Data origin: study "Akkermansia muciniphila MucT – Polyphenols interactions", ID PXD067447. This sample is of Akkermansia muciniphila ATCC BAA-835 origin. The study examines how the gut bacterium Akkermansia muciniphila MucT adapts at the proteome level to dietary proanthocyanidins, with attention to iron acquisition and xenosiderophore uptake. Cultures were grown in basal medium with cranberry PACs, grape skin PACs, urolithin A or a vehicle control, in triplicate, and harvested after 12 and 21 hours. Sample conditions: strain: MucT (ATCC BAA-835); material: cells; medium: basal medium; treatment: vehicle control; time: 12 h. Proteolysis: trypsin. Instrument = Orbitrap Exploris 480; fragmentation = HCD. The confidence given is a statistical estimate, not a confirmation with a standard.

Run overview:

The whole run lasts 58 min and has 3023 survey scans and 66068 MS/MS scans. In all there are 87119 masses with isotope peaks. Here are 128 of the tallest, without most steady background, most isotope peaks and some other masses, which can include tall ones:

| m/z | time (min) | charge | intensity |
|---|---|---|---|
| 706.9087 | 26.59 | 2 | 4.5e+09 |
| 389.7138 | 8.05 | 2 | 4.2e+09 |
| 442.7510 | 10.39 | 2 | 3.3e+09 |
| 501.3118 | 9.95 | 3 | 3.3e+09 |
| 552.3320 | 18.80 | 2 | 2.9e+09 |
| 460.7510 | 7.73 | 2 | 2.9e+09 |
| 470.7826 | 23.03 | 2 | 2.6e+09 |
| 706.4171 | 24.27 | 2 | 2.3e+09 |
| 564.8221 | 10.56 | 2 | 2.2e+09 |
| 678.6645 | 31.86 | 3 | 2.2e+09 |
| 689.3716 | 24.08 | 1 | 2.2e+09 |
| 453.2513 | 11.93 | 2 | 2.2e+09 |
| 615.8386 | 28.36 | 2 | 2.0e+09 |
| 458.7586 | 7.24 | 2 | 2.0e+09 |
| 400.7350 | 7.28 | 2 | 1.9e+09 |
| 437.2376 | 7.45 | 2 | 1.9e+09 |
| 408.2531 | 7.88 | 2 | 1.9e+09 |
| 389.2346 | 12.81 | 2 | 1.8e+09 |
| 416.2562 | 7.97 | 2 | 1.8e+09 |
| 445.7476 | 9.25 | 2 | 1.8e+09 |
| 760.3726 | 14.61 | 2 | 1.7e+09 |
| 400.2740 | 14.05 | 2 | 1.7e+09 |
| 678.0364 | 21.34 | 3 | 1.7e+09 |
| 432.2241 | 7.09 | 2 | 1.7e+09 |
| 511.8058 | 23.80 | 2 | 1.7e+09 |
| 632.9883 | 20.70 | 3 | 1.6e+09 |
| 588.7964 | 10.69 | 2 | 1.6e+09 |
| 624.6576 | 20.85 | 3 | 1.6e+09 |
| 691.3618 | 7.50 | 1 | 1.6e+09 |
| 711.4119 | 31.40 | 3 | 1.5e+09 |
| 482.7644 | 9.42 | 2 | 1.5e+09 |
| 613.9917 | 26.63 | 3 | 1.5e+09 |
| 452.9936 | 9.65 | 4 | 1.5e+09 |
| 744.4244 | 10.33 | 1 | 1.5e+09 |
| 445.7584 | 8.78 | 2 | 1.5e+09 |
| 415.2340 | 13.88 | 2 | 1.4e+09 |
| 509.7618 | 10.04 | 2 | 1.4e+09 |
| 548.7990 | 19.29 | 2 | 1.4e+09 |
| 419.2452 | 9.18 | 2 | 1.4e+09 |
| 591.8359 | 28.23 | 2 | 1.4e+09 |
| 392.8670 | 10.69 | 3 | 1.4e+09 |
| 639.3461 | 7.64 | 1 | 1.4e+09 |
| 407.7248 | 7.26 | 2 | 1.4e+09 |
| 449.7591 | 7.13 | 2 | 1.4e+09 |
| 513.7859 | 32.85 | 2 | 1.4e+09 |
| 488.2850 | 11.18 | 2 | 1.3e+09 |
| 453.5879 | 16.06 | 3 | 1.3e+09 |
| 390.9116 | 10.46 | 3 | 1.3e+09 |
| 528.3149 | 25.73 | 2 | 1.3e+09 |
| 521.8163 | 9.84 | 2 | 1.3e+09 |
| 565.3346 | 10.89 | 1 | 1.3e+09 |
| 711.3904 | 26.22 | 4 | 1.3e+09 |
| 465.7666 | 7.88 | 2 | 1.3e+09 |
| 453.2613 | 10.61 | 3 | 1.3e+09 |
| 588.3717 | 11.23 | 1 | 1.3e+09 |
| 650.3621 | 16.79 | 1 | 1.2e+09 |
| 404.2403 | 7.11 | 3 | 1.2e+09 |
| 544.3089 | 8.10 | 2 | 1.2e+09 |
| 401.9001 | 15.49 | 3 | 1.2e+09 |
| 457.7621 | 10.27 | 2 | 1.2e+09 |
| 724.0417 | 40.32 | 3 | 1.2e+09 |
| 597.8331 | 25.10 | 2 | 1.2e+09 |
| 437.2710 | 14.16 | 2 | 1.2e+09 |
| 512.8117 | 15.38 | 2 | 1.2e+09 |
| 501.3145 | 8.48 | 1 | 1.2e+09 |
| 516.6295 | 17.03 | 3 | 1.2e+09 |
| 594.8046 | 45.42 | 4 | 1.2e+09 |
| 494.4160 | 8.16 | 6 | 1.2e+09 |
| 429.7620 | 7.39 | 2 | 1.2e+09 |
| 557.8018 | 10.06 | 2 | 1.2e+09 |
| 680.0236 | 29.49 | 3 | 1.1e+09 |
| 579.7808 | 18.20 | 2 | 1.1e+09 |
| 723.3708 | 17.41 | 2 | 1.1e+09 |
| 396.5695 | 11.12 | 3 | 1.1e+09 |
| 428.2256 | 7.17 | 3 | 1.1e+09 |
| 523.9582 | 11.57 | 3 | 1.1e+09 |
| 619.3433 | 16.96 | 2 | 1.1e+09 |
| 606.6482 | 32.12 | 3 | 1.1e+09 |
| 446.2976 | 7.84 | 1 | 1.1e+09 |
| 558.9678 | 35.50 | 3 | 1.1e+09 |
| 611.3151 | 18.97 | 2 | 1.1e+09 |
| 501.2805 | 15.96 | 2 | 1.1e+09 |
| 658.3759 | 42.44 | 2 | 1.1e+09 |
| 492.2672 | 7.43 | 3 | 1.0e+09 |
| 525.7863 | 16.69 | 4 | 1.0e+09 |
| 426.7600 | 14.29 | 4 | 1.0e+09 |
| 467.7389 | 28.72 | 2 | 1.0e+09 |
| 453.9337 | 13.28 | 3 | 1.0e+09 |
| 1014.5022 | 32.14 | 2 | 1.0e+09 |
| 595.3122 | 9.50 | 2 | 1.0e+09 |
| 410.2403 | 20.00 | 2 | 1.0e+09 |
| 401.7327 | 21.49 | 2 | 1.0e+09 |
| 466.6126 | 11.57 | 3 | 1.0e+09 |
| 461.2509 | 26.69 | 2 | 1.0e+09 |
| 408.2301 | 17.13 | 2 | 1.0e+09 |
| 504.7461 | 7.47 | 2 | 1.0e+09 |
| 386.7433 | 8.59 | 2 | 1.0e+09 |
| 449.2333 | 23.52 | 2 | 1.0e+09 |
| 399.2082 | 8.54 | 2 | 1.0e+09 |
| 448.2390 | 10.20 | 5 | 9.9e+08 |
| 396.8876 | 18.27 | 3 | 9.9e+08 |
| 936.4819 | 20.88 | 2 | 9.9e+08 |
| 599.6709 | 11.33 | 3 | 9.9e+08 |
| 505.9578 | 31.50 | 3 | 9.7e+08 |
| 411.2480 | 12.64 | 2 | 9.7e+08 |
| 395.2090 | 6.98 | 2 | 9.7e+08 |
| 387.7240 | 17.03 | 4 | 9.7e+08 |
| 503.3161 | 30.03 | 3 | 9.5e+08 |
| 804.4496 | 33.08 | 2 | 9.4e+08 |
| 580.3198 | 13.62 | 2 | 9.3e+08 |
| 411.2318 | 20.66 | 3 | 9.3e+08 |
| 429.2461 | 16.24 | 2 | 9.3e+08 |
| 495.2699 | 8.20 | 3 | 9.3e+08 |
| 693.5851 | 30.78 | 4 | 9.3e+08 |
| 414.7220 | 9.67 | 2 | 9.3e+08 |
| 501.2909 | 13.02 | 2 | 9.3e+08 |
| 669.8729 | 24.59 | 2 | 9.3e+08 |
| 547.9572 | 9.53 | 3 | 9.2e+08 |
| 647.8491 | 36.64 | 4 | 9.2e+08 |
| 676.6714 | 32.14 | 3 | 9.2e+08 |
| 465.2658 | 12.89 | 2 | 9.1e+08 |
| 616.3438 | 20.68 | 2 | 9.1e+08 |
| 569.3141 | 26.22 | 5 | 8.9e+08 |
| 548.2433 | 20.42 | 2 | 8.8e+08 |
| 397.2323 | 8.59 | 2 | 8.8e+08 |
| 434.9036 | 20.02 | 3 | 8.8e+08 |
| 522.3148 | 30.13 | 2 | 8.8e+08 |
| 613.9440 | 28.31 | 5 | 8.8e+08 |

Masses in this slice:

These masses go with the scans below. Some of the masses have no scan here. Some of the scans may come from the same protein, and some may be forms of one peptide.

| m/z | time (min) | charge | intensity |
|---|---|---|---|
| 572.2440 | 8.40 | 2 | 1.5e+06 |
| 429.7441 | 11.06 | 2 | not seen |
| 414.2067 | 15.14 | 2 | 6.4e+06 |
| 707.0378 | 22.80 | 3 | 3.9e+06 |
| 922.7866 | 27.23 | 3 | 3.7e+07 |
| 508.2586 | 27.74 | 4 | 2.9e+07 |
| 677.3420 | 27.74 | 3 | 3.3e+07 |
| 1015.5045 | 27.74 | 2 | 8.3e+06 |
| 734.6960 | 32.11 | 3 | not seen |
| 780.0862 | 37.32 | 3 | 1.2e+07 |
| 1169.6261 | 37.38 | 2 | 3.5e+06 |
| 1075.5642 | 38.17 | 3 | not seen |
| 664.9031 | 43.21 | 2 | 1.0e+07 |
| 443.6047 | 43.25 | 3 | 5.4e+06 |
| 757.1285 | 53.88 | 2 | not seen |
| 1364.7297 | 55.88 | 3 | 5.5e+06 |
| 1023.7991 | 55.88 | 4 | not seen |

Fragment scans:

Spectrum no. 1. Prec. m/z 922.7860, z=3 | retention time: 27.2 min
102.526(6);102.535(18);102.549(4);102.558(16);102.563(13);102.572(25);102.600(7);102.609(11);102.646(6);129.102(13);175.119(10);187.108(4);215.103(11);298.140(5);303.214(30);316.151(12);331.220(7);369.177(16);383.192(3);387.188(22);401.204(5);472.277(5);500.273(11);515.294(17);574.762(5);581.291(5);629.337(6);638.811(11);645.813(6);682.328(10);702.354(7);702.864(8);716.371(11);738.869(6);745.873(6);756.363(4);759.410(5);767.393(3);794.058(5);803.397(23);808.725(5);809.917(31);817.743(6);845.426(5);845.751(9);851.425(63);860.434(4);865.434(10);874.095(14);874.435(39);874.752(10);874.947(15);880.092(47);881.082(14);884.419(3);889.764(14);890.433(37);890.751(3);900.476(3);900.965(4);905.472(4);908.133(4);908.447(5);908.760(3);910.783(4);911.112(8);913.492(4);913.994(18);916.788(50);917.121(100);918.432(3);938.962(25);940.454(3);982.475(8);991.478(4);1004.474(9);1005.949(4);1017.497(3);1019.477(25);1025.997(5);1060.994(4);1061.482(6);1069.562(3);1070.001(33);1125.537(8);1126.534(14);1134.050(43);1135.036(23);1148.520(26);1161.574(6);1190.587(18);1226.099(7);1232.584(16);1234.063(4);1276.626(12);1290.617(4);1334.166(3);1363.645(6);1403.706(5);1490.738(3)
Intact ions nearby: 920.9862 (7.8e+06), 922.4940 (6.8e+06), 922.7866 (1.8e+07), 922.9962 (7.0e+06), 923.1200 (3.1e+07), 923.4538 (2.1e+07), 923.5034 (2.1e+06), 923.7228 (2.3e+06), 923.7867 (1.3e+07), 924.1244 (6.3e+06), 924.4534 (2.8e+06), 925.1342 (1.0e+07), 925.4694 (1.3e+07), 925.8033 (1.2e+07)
Interpretation: unassigned

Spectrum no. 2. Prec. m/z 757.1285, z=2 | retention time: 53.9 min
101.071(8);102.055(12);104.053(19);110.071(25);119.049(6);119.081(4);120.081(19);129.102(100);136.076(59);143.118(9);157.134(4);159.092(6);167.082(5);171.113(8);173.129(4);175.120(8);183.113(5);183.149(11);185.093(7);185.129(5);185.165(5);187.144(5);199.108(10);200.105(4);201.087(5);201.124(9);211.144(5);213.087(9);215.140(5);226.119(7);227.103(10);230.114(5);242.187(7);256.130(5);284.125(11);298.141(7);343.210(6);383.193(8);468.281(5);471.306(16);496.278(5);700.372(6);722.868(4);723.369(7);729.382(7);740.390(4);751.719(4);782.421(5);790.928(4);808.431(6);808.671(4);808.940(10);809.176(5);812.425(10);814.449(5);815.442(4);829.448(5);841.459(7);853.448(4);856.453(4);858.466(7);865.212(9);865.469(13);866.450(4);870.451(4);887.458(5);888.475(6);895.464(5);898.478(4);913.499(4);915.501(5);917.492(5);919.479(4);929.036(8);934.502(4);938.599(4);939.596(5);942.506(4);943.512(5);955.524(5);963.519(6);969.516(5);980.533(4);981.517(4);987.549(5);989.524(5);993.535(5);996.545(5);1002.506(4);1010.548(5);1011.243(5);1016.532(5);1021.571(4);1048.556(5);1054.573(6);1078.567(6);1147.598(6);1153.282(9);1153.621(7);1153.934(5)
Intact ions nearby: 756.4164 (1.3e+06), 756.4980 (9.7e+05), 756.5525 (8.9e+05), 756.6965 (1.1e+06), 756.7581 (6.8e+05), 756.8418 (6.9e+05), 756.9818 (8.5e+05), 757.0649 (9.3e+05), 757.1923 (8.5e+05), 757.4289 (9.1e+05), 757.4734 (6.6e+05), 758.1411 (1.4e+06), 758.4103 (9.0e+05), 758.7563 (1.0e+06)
Interpretation: no reliable match

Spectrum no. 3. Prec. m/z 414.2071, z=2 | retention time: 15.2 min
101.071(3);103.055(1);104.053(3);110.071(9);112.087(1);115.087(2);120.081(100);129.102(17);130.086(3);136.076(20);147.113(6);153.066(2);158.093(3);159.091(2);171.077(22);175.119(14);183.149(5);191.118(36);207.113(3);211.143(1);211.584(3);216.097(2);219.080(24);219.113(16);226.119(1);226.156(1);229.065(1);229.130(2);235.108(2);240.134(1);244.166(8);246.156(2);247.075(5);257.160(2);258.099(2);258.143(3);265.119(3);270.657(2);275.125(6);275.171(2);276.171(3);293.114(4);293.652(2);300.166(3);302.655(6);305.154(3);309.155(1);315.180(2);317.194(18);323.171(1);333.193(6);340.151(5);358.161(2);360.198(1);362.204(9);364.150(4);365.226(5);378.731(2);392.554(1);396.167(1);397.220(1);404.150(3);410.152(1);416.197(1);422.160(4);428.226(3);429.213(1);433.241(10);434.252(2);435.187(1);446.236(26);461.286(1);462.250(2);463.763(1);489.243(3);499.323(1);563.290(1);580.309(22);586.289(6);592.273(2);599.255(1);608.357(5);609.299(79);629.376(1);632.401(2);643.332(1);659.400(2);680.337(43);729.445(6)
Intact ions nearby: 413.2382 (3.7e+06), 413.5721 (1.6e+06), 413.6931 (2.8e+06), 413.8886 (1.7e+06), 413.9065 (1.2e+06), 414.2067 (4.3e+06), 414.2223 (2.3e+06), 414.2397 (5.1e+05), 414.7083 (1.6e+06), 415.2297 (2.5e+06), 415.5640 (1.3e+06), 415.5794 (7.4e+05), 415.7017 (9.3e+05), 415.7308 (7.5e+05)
Interpretation: FAYEAAR
ID confidence: firm
Ion assignments:
  112.087 Imm-R-NH3
  120.081 Imm-F
  136.076 Imm-Y
  158.093 y1-NH3
  175.119 y1
  191.118 a2
  207.113 AY-CO internal
  219.113 b2
  229.130 y2-NH3
  235.108 AY internal
  246.156 y2
  265.119 YE-CO internal
  293.114 YE internal
  300.166 y3-NH3
  305.154 y5^2+
  317.194 y3
  364.150 AYE internal
  428.226 y4-H2O
  429.213 y4-NH3
  435.187 AYEA internal
  446.236 y4
  592.273 y5-NH3
  609.299 y5
  680.337 y6

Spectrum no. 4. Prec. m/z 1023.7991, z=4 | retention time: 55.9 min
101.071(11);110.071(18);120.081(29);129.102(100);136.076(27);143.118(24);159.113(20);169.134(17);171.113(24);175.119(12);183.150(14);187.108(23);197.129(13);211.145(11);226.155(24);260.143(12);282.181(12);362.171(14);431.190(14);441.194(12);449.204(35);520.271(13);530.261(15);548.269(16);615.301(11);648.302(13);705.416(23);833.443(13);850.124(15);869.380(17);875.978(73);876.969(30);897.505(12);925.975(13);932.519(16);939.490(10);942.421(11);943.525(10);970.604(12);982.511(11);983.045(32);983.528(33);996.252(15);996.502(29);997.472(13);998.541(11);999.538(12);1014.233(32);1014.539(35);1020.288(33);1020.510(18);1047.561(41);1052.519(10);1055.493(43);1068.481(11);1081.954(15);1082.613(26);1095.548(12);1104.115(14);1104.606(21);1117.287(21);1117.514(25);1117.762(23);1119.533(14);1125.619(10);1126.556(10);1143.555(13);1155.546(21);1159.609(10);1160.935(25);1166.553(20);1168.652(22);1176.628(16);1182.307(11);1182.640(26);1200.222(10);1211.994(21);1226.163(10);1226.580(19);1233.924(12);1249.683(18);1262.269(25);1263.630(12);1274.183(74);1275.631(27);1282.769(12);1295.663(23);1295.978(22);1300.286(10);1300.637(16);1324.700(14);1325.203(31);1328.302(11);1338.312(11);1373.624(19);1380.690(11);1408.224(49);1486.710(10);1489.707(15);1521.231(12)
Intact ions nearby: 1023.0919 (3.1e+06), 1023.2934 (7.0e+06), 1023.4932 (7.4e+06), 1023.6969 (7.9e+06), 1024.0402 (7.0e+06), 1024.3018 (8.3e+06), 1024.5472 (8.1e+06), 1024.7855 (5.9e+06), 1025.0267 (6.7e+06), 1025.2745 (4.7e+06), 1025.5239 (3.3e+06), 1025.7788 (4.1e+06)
Interpretation: SVFDVPLALGFGLQTPDQLETLPEDARPDAAVLGSALLR
ID confidence: good
Ion assignments:
  101.071 Imm-Q
  120.081 Imm-F
  159.113 a2
  175.119 y1
  187.108 b2
  282.181 PLA internal
  362.171 VFD internal
  431.190 b4-H2O
  449.204 b4
  530.261 b5-H2O
  548.269 b5
  705.416 y14^2+
  875.978 y17^2+
  932.519 y18^2+
  970.604 y10
  983.045 y19^2+
  1047.561 y20^2+
  1104.115 y21^2+
  1182.307 y34^3+
  1182.640 y34^3+ isotope
  1274.183 y24^2+
  1324.700 y25^2+
  1325.203 y25^2+ isotope

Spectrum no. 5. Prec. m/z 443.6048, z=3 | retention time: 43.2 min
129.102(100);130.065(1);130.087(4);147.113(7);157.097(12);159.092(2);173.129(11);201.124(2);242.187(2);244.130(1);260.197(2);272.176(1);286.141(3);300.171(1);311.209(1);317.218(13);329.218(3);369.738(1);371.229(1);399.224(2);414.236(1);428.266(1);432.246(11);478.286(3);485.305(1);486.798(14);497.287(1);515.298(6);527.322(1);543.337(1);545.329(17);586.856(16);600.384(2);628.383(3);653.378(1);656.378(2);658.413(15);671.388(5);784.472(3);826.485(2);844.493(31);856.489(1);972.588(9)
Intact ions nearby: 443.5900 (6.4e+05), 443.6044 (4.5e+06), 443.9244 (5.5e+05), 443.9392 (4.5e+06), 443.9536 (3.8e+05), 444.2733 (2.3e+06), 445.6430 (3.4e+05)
Interpretation: GVSLKWILDGLK
ID confidence: firm
Ion assignments:
  129.102 a2
  130.087 y1-NH3
  147.113 y1
  157.097 b2
  159.092 Imm-W
  173.129 SL-CO internal
  201.124 SL internal
  242.187 y2-H2O
  244.130 b3
  260.197 y2
  272.176 WI-CO internal
  286.141 LDG internal
  300.171 WI internal
  311.209 SLK-H2O internal
  317.218 y3
  329.218 SLK internal
  399.224 ILDG internal
  414.236 y4-H2O
  428.266 LKW internal
  432.246 y4
  478.286 y8-NH3^2+
  485.305 b5
  486.798 y8^2+
  515.298 SLKW internal
  527.322 y5-H2O
  543.337 y9^2+
  545.329 y5
  586.856 y10^2+
  653.378 b6-H2O
  658.413 y6
  671.388 b6
  784.472 b7
  826.485 y7-H2O
  844.493 y7
  972.588 y8

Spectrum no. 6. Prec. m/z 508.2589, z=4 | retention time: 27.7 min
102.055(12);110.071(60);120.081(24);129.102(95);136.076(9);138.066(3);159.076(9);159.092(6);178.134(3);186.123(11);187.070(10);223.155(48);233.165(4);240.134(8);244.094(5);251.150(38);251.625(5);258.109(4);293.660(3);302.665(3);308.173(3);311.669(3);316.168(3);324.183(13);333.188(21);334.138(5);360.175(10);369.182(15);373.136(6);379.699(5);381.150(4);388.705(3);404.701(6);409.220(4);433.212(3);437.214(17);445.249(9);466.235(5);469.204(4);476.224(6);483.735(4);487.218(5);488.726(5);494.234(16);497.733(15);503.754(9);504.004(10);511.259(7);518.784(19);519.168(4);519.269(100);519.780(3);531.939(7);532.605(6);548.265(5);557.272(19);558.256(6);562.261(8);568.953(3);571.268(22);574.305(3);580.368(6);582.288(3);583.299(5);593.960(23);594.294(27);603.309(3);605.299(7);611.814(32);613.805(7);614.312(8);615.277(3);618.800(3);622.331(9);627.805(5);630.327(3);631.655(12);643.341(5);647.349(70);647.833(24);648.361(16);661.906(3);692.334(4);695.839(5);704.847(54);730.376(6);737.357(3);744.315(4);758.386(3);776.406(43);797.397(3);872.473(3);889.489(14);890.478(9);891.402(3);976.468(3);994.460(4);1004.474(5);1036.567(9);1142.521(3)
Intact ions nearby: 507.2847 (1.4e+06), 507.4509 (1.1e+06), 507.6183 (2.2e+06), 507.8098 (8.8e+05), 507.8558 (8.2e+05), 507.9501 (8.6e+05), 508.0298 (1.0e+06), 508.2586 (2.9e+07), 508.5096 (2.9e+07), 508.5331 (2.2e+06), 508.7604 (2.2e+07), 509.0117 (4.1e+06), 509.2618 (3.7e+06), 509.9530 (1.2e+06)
Interpretation: HIGEGKDAGEFLEKWTRG
ID confidence: firm
Ion assignments:
  102.055 Imm-E
  110.071 Imm-H
  120.081 Imm-F
  159.076 GE-CO internal
  159.092 Imm-W
  186.123 GK internal
  187.070 GE internal
  223.155 a2
  244.094 GEG internal
  251.150 b2
  251.625 y4-NH3^2+
  258.109 AGE internal
  302.665 b6-H2O^2+
  308.173 b3
  311.669 b6^2+
  324.183 y5^2+
  333.188 y3
  334.138 GEF internal
  360.175 b7-H2O^2+
  369.182 b7^2+
  373.136 DAGE internal
  379.699 y6-H2O^2+
  388.705 y6^2+
  404.701 b8^2+
  409.220 a4
  433.212 b9^2+
  437.214 b4
  445.249 y7^2+
  476.224 b5-H2O
  488.726 b10-H2O^2+
  494.234 b5
  497.733 b10^2+
  503.754 parent-H2O^4+
  504.004 parent-NH3^4+
  518.784 y8^2+
  519.269 y4
  531.939 y14^3+
  562.261 b11-H2O^2+
  571.268 b11^2+
  583.299 y9^2+
  593.960 y16^3+
  594.294 y16^3+ isotope
  605.299 b6-NH3
  611.814 y10^2+
  618.800 b12-H2O^2+
  622.331 b6
  627.805 b12^2+
  631.655 y17^3+
  692.334 b13^2+
  695.839 y12-H2O^2+
  704.847 y12^2+
  737.357 b7
  776.406 y6
  797.397 y14^2+
  889.489 y7
  994.460 b10
  1036.567 y8

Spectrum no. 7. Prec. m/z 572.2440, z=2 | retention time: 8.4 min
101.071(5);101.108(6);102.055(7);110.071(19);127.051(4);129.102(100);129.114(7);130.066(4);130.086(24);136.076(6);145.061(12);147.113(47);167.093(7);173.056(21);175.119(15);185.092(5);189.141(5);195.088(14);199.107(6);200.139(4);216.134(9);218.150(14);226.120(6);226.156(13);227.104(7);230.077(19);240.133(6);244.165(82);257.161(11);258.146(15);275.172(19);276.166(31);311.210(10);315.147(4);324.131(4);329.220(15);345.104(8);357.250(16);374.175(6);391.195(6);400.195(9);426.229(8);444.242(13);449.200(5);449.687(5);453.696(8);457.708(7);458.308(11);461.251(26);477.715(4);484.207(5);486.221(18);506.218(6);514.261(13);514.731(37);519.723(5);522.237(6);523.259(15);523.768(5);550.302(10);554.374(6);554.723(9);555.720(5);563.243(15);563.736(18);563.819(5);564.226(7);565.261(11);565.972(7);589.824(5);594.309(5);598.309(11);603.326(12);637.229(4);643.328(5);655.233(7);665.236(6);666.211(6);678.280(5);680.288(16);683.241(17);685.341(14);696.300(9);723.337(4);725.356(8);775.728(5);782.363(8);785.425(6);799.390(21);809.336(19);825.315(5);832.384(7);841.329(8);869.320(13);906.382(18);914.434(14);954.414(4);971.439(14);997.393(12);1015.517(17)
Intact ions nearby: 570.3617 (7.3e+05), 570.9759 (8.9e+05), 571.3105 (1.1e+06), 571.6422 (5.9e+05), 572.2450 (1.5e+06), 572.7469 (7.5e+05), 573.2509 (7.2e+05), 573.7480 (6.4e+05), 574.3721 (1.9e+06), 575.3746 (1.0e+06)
Interpretation: DGGDNSHWQK
ID confidence: firm
Ion assignments:
  101.071 Imm-Q
  101.108 Imm-K
  110.071 Imm-H
  129.102 y1-H2O
  130.086 y1-NH3
  145.061 a2
  147.113 y1
  173.056 b2
  230.077 b3
  257.161 y2-H2O
  258.146 y2-NH3
  275.172 y2
  345.104 b4
  391.195 y6-H2O^2+
  400.195 y6^2+
  449.200 y7-NH3^2+
  457.708 y7^2+
  461.251 y3
  486.221 y8^2+
  506.218 y9-NH3^2+
  514.731 y9^2+
  563.243 parent-H2O^2+
  563.736 parent-NH3^2+
  598.309 y4
  665.236 b7-H2O
  666.211 b7-NH3
  683.241 b7
  685.341 y5
  782.363 y6-NH3
  799.390 y6
  869.320 b8
  954.414 y8-NH3
  971.439 y8

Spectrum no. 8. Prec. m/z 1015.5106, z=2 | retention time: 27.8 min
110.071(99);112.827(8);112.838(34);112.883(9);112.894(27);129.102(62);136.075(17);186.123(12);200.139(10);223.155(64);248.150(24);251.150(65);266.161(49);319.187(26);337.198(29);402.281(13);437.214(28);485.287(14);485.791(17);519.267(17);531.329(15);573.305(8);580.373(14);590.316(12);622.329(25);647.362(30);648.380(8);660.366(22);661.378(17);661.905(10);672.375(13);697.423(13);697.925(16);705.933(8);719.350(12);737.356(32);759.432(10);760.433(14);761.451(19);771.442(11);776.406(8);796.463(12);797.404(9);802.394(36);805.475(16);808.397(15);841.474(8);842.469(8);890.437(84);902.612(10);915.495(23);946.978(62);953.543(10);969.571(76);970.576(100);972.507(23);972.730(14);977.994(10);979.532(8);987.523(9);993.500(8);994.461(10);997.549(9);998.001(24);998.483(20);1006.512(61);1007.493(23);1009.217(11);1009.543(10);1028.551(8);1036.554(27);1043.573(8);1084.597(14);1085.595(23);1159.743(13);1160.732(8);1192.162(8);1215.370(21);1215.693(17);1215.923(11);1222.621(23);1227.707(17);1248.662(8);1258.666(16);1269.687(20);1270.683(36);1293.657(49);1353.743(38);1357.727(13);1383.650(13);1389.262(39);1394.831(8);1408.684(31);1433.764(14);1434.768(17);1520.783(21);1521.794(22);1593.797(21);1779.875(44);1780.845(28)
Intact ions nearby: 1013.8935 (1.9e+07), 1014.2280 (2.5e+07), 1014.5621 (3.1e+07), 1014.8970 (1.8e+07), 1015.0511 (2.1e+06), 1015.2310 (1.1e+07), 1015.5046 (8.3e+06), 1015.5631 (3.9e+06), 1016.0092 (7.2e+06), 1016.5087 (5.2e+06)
Same neutral mass as scan 6, at another charge and at about the same time. Shared peaks include that scan's b4, b6, b7, b10, y4, y6, y8 and y14^2+.
Interpretation: HIGEGKDAGEFLEKWTRG
ID confidence: firm
Ion assignments:
  110.071 Imm-H
  223.155 a2
  251.150 b2
  437.214 b4
  519.267 y4
  622.329 b6
  647.362 y5
  719.350 b7-H2O
  737.356 b7
  776.406 y6
  797.404 y14^2+
  808.397 b8
  890.437 y16^2+
  946.978 y17^2+
  977.994 b17^2+
  994.461 b10
  1006.512 parent-H2O^2+
  1036.554 y8
  1222.621 y10
  1293.657 y11
  1383.650 b13
  1408.684 y12
  1593.797 y14
  1779.875 y16

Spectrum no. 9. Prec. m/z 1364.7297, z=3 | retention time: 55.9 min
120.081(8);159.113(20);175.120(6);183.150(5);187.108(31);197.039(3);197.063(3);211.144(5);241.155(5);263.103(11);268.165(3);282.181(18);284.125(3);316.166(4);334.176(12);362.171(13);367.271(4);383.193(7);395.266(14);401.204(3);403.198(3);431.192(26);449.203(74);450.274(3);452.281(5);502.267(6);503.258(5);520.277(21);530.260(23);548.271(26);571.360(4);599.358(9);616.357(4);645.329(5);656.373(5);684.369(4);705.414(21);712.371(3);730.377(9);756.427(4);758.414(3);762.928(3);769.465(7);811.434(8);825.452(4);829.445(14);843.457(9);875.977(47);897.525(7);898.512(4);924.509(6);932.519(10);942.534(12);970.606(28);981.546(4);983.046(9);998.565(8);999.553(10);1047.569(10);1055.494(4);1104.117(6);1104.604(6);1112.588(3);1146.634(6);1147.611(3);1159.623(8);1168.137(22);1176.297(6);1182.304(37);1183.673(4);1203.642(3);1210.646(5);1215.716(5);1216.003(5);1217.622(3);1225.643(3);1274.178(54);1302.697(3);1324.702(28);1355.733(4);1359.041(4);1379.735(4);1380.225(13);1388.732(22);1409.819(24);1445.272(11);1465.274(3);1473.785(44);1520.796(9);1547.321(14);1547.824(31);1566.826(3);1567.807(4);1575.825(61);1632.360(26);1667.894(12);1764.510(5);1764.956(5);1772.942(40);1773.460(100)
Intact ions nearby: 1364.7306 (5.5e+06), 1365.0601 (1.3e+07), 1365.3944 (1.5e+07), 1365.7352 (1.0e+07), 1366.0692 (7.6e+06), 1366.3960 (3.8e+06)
Same neutral mass as scan 4, at another charge and at about the same time. The peaks in common include scan 4's y14^2+, y17^2+, y18^2+, y19^2+, y20^2+, y21^2+, y24^2+ and y25^2+.
Interpretation: SVFDVPLALGFGLQTPDQLETLPEDARPDAAVLGSALLR
ID confidence: firm
Ion assignments:
  120.081 Imm-F
  159.113 a2
  175.120 y1
  183.150 PL-CO internal
  187.108 b2
  211.144 PL internal
  263.103 FD internal
  282.181 PLA internal
  284.125 PDA internal
  316.166 b3-H2O
  334.176 b3
  362.171 VFD internal
  395.266 PLAL internal
  431.192 b4-H2O
  449.203 b4
  520.277 a5
  530.260 b5-H2O
  548.271 b5
  599.358 y6-NH3
  645.329 b6
  705.414 y14^2+
  758.414 b7
  762.928 y15^2+
  811.434 b8-H2O
  829.445 b8
  875.977 y17^2+
  924.509 b9-H2O
  932.519 y18^2+
  942.534 b9
  970.606 y10
  981.546 b10-H2O
  983.046 y19^2+
  999.553 b10
  1047.569 y20^2+
  1104.117 y21^2+
  1146.634 b11
  1159.623 y22-NH3^2+
  1168.137 y22^2+
  1203.642 b12
  1225.643 y23^2+
  1274.178 y24^2+
  1302.697 y37^3+
  1324.702 y25^2+
  1359.041 parent-NH3^3+
  1379.735 y26-H2O^2+
  1380.225 y26-NH3^2+
  1388.732 y26^2+
  1409.819 y14
  1445.272 y27^2+
  1465.274 y28-NH3^2+
  1473.785 y28^2+
  1547.321 y29^2+
  1547.824 y29^2+ isotope
  1566.826 y30-H2O^2+
  1575.825 y30^2+
  1632.360 y31^2+
  1667.894 y32^2+
  1772.942 y34^2+

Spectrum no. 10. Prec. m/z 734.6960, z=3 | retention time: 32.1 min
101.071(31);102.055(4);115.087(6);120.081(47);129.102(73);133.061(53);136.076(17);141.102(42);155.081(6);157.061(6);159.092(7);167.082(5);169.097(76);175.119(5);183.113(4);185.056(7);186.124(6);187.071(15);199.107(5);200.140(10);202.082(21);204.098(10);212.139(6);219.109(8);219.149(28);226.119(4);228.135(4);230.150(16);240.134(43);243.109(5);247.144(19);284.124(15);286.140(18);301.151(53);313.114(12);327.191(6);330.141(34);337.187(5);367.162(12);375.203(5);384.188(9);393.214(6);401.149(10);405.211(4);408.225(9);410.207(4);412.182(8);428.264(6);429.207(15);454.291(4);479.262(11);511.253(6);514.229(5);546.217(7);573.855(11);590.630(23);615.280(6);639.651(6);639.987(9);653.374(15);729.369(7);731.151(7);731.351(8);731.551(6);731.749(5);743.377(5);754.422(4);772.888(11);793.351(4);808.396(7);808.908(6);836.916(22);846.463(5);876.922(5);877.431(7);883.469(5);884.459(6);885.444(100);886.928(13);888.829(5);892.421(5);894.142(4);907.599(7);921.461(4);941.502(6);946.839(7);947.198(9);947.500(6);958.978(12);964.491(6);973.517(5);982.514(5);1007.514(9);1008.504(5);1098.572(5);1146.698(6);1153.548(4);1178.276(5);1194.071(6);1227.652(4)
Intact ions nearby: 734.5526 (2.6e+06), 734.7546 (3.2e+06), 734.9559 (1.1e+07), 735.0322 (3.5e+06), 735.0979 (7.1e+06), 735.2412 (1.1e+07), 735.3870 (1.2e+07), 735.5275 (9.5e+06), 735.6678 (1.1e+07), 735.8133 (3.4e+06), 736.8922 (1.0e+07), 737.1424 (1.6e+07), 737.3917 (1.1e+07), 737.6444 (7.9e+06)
Interpretation: EGVFPGASTSWEQVRPAMPR
ID confidence: good
Ion assignments:
  101.071 Imm-Q
  102.055 a1
  120.081 Imm-F
  159.092 Imm-W
  175.119 y1
  187.071 b2
  226.119 PGA internal
  286.140 b3
  639.651 y17^3+
  639.987 y17^3+ isotope
  729.369 y12^2+
  772.888 y13^2+
  808.396 y14^2+
  836.916 y15^2+
  876.922 y16-NH3^2+
  877.431 y16-NH3^2+ isotope
  885.444 y16^2+
  958.978 y17^2+
  1008.504 y18^2+

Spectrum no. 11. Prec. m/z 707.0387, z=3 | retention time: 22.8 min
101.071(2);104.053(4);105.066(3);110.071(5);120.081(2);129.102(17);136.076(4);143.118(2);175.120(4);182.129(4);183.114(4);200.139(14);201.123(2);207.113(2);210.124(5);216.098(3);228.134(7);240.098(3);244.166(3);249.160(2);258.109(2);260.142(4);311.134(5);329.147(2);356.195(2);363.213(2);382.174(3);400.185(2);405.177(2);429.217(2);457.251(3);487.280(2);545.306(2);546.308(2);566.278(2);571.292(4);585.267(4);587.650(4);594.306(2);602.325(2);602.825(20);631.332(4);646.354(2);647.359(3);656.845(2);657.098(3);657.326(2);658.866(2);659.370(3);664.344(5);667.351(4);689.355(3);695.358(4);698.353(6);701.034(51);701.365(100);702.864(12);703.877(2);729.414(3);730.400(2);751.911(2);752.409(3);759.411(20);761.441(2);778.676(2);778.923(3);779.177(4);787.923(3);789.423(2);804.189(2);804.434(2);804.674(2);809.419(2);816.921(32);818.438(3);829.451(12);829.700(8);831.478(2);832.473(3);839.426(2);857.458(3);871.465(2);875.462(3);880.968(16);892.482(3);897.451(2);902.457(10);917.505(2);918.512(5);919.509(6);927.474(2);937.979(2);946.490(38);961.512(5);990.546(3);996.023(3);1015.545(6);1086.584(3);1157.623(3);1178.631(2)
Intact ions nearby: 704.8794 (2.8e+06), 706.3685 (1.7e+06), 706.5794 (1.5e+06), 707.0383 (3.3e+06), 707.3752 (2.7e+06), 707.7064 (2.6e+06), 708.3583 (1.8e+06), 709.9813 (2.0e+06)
Interpretation: QVMKDLAESRPSLGYAPTR
ID confidence: firm
Ion assignments:
  101.071 a1
  104.053 Imm-M
  136.076 Imm-Y
  175.120 y1
  183.114 SL-H2O internal
  200.139 a2
  201.123 SL internal
  210.124 b2-H2O
  228.134 b2
  260.142 MK internal
  356.195 y3-NH3
  571.292 b10-NH3^2+
  585.267 b5-NH3
  587.650 y16^3+
  594.306 y11-NH3^2+
  602.825 y11^2+
  631.332 y17^3+
  664.344 y6
  667.351 y12^2+
  698.353 b6-NH3
  701.034 parent-H2O^3+
  701.365 parent-NH3^3+
  702.864 y13^2+
  759.411 y14^2+
  816.921 y15^2+
  880.968 y16^2+
  897.451 b8-H2O
  937.979 y17-NH3^2+
  946.490 y17^2+
  961.512 y9
  996.023 y18^2+

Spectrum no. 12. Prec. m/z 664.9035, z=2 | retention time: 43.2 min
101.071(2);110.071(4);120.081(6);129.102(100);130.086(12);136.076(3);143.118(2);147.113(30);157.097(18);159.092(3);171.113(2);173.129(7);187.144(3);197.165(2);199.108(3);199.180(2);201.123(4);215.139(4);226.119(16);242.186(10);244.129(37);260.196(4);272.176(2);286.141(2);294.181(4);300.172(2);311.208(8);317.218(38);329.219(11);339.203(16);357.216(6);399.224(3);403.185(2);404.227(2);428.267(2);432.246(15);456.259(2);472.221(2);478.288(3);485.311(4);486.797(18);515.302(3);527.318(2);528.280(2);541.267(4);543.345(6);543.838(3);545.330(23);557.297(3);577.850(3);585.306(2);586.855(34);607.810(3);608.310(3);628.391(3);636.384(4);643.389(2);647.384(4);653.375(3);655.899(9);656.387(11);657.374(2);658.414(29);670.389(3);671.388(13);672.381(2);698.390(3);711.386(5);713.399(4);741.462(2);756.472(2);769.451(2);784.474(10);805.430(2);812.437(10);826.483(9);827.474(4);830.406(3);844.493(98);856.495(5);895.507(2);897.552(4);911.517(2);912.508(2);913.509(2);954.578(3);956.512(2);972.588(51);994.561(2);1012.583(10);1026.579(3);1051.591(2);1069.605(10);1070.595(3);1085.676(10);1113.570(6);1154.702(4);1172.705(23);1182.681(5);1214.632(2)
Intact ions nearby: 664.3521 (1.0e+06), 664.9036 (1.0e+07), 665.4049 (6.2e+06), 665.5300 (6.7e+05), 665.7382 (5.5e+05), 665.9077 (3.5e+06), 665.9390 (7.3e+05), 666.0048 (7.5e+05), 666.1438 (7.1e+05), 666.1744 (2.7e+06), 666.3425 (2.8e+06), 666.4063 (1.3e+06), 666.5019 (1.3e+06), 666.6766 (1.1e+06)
The same neutral mass as scan 5, at another charge and at about the same time. Recurring here: that scan's y4, y5, y6, y7, y8, y8^2+, y9^2+ and y10^2+.
Interpretation: GVSLKWILDGLK
ID confidence: firm
Ion assignments:
  129.102 a2
  130.086 y1-NH3
  143.118 GL-CO internal
  147.113 y1
  157.097 b2
  159.092 Imm-W
  171.113 GL internal
  173.129 SL-CO internal
  201.123 SL internal
  226.119 b3-H2O
  242.186 y2-H2O
  244.129 b3
  260.196 y2
  272.176 WI-CO internal
  286.141 LDG internal
  300.172 WI internal
  317.218 y3
  329.219 a4
  339.203 b4-H2O
  357.216 b4
  399.224 ILDG internal
  428.267 LKW internal
  432.246 y4
  478.288 y8-NH3^2+
  485.311 b5
  486.797 y8^2+
  515.302 SLKW internal
  527.318 y5-H2O
  528.280 WILD internal
  543.345 y9^2+
  545.330 y5
  577.850 y10-H2O^2+
  586.855 y10^2+
  636.384 y11^2+
  643.389 a6
  653.375 b6-H2O
  655.899 parent-H2O^2+
  656.387 parent-NH3^2+
  658.414 y6
  671.388 b6
  756.472 a7
  784.474 b7
  826.483 y7-H2O
  827.474 y7-NH3
  844.493 y7
  897.552 b8
  954.578 y8-H2O
  972.588 y8
  1012.583 b9
  1051.591 b10-H2O
  1069.605 b10
  1085.676 y9
  1154.702 y10-H2O
  1172.705 y10
  1182.681 b11

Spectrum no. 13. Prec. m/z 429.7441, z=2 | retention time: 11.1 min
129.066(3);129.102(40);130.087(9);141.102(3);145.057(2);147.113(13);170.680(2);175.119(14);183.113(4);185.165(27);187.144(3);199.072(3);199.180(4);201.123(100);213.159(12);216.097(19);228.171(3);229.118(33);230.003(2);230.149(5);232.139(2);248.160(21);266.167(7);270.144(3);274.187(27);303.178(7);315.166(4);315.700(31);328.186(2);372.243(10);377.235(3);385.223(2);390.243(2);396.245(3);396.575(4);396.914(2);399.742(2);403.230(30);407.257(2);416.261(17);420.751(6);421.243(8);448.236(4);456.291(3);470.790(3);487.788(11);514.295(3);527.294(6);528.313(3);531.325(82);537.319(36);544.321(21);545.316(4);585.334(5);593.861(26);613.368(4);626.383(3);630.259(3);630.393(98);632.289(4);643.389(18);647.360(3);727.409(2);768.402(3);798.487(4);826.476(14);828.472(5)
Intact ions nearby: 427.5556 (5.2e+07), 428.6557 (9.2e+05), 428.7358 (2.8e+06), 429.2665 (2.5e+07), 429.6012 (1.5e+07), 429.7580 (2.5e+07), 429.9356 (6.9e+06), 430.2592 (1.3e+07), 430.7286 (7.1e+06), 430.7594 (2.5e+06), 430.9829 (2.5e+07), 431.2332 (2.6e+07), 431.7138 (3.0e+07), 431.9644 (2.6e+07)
Interpretation: TNVQLAGR
ID confidence: good
Ion assignments:
  175.119 y1
  199.072 b2-NH3
  216.097 b2
  232.139 y2
  303.178 y3
  315.166 b3
  416.261 y4
  527.294 y5-NH3
  544.321 y5
  643.389 y6
Further peaks fit a co-eluting peptide: DIVKEVR, charge 2, m/z 429.76; its peaks: b2 229.118, y2 274.187, b3 328.186, y3 403.230, y4 531.325, y5 630.393

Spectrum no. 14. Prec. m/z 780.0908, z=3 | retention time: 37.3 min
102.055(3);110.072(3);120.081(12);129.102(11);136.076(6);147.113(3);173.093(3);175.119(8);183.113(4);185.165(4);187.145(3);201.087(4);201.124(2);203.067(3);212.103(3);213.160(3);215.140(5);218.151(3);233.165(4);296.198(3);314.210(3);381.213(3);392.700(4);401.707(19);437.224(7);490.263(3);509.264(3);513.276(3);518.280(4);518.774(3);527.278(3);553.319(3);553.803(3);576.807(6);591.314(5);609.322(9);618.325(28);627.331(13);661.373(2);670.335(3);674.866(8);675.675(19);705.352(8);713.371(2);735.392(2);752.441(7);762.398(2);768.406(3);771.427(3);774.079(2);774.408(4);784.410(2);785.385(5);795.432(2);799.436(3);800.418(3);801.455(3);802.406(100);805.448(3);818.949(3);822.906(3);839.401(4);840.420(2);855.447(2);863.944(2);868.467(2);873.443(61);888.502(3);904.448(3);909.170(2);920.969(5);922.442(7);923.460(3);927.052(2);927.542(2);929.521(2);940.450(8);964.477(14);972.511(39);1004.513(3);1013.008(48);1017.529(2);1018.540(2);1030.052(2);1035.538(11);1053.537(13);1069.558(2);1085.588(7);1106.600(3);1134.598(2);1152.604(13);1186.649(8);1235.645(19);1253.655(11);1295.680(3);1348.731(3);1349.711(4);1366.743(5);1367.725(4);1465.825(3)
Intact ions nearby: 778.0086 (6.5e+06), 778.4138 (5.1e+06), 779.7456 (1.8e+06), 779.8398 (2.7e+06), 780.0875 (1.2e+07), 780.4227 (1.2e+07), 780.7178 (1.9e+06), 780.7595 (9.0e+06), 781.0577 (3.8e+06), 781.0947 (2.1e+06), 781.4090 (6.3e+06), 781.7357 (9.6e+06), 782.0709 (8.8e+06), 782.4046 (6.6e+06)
Interpretation: EAFSPHGLTLVTLVAPNTSVER
ID confidence: good
Ion assignments:
  102.055 a1
  110.072 Imm-H
  120.081 Imm-F
  173.093 a2
  175.119 y1
  183.113 VT-H2O internal
  185.165 LV-CO internal
  187.145 LT-CO internal
  201.087 b2
  201.124 VT internal
  212.103 PN internal
  213.160 LV internal
  215.140 LT internal
  296.198 TLV-H2O internal
  314.210 TLV internal
  392.700 y7-H2O^2+
  401.707 y7^2+
  437.224 y8^2+
  490.263 y4
  527.278 b10^2+
  576.807 b11^2+
  591.314 y5
  618.325 b12-H2O^2+
  627.331 b12^2+
  674.866 b13-H2O^2+
  705.352 y6
  774.079 parent-H2O^3+
  774.408 parent-NH3^3+
  785.385 y7-NH3
  802.406 y7
  839.401 b8
  873.443 y8
  922.442 b9-H2O
  940.450 b9
  972.511 y9
  1053.537 b10
  1085.588 y10
  1134.598 b11-H2O
  1152.604 b11
  1186.649 y11
  1235.645 b12-H2O
  1253.655 b12
  1348.731 b13-H2O
  1366.743 b13

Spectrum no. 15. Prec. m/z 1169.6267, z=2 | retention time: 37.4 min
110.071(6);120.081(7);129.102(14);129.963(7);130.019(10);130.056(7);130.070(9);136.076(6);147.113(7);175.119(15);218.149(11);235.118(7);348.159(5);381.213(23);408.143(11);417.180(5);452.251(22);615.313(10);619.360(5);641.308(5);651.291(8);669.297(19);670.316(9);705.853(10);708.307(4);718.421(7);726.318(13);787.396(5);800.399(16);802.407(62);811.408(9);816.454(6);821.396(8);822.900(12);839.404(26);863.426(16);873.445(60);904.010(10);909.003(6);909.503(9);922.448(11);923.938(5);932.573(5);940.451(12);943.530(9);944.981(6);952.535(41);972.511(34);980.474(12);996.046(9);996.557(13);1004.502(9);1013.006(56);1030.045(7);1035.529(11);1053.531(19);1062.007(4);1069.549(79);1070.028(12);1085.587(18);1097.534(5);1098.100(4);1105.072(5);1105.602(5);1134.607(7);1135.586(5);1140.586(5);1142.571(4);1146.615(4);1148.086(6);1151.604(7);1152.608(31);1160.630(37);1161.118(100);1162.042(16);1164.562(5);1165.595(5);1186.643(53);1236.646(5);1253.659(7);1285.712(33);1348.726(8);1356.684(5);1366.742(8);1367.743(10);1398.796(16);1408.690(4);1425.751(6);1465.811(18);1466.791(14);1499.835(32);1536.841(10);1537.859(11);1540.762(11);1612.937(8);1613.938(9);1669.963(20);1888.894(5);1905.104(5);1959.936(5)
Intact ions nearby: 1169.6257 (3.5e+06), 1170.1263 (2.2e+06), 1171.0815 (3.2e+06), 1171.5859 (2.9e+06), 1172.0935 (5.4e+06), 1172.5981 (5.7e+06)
The same neutral mass as scan 14, in a different charge state and at about the same time. The peaks in common include scan 14's b12, b13, y1, y7, y8, y9, y10 and y11.
Interpretation: EAFSPHGLTLVTLVAPNTSVER
ID confidence: firm
Ion assignments:
  110.071 Imm-H
  120.081 Imm-F
  175.119 y1
  235.118 PH internal
  348.159 b3
  417.180 b4-H2O
  619.360 PHGLTL internal
  641.308 a6
  651.291 b6-H2O
  669.297 b6
  708.307 b7-H2O
  726.318 b7
  802.407 y7
  811.408 a8
  821.396 b8-H2O
  839.404 b8
  873.445 y8
  904.010 y17^2+
  922.448 b9-H2O
  940.451 b9
  943.530 y18-H2O^2+
  952.535 y18^2+
  972.511 y9
  996.046 y19^2+
  1035.529 b10-H2O
  1053.531 b10
  1085.587 y10
  1134.607 b11-H2O
  1152.608 b11
  1160.630 parent-H2O^2+
  1161.118 parent-NH3^2+
  1186.643 y11
  1253.659 b12
  1285.712 y12
  1348.726 b13-H2O
  1366.742 b13
  1367.743 b13 isotope
  1398.796 y13
  1465.811 b14
  1499.835 y14
  1536.841 b15
  1612.937 y15
  1613.938 y15 isotope
  1669.963 y16
Further peaks fit a co-eluting peptide: SNIPSNEQIRTALDNAYAYAK, charge 2, m/z 1170.08; its peaks: y1 147.113, y2 218.149, y3 381.213, y4 452.251, y5 615.313, y7 800.399, y12 1356.684

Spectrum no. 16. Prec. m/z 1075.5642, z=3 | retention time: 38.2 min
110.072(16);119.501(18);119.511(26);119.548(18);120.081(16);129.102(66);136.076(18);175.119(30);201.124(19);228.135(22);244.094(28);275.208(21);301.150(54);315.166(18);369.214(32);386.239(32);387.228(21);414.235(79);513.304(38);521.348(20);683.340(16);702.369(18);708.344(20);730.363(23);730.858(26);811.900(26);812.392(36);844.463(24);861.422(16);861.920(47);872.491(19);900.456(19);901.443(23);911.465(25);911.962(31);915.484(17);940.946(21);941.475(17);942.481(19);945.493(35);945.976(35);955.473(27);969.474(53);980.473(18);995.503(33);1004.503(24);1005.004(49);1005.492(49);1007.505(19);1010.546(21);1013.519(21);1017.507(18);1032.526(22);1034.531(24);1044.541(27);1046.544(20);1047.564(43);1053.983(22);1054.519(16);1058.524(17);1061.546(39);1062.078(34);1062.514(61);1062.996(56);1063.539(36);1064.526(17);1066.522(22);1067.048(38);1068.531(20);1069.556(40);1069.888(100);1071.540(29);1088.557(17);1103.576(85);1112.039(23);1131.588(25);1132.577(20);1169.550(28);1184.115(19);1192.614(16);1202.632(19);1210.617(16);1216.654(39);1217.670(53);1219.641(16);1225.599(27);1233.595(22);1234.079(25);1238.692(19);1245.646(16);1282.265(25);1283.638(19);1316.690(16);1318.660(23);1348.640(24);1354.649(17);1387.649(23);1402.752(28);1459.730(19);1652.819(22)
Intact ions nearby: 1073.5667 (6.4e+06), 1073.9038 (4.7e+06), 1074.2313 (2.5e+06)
Interpretation: MREYKPYTSGFVYVVSVLGTTGGKANLER at M+2
ID confidence: good
Ion assignments:
  120.081 Imm-F
  136.076 Imm-Y
  175.119 y1
  708.344 b5
  730.363 b12^2+
  811.900 b13^2+
  844.463 y8
  861.422 b14^2+
  861.920 b14^2+ isotope
  945.493 y9
  945.976 b16-NH3^2+
  995.503 b17-NH3^2+
  1046.544 y10
  1103.576 y11
  1216.654 y12
  1402.752 y14
  1459.730 b12

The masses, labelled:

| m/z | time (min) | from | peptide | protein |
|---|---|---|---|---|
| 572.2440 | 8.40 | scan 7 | DGGDNSHWQK | Sialate O-acetylesterase domain-containing protein (B2UQD5) |
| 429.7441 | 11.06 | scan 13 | TNVQLAGR | Sialate O-acetylesterase domain-containing protein (B2UQD5) |
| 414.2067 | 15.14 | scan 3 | FAYEAAR | Sialate O-acetylesterase domain-containing protein (B2UQD5) |
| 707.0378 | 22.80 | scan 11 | QVMKDLAESRPSLGYAPTR | Sialate O-acetylesterase domain-containing protein (B2UQD5) |
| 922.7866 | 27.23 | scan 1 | no label | - |
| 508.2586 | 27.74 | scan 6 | HIGEGKDAGEFLEKWTRG | trpA |
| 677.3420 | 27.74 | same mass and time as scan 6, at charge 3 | HIGEGKDAGEFLEKWTRG | trpA |
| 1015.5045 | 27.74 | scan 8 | HIGEGKDAGEFLEKWTRG | trpA |
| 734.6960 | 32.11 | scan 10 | EGVFPGASTSWEQVRPAMPR | Sialate O-acetylesterase domain-containing protein (B2UQD5) |
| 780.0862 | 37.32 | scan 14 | EAFSPHGLTLVTLVAPNTSVER | trpA |
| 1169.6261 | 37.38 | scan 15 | EAFSPHGLTLVTLVAPNTSVER | trpA |
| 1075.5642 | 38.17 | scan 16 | MREYKPYTSGFVYVVSVLGTTGGKANLER at M+2 | trpA |
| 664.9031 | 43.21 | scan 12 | GVSLKWILDGLK | trpA |
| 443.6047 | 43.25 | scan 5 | GVSLKWILDGLK | trpA |
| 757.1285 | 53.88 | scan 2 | no label | - |
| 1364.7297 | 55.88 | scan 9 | SVFDVPLALGFGLQTPDQLETLPEDARPDAAVLGSALLR | trpA |
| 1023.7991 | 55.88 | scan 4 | SVFDVPLALGFGLQTPDQLETLPEDARPDAAVLGSALLR | trpA |

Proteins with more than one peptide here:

- Scans 3, 7, 10, 11 and 13: 5 peptides of Sialate O-acetylesterase domain-containing protein (Amuc_0837, B2UQD5). These scans cover residues 66-85, 121-130, 246-264, 291-297 and 395-402 of its 518 residues.
- Scans 4, 5, 6, 8, 9, 12, 14, 15 and 16: 5 peptides of Tryptophan synthase alpha chain (trpA, B2ULH0). These scans cover residues 80-91, 145-195 and 206-262 of its 262 residues.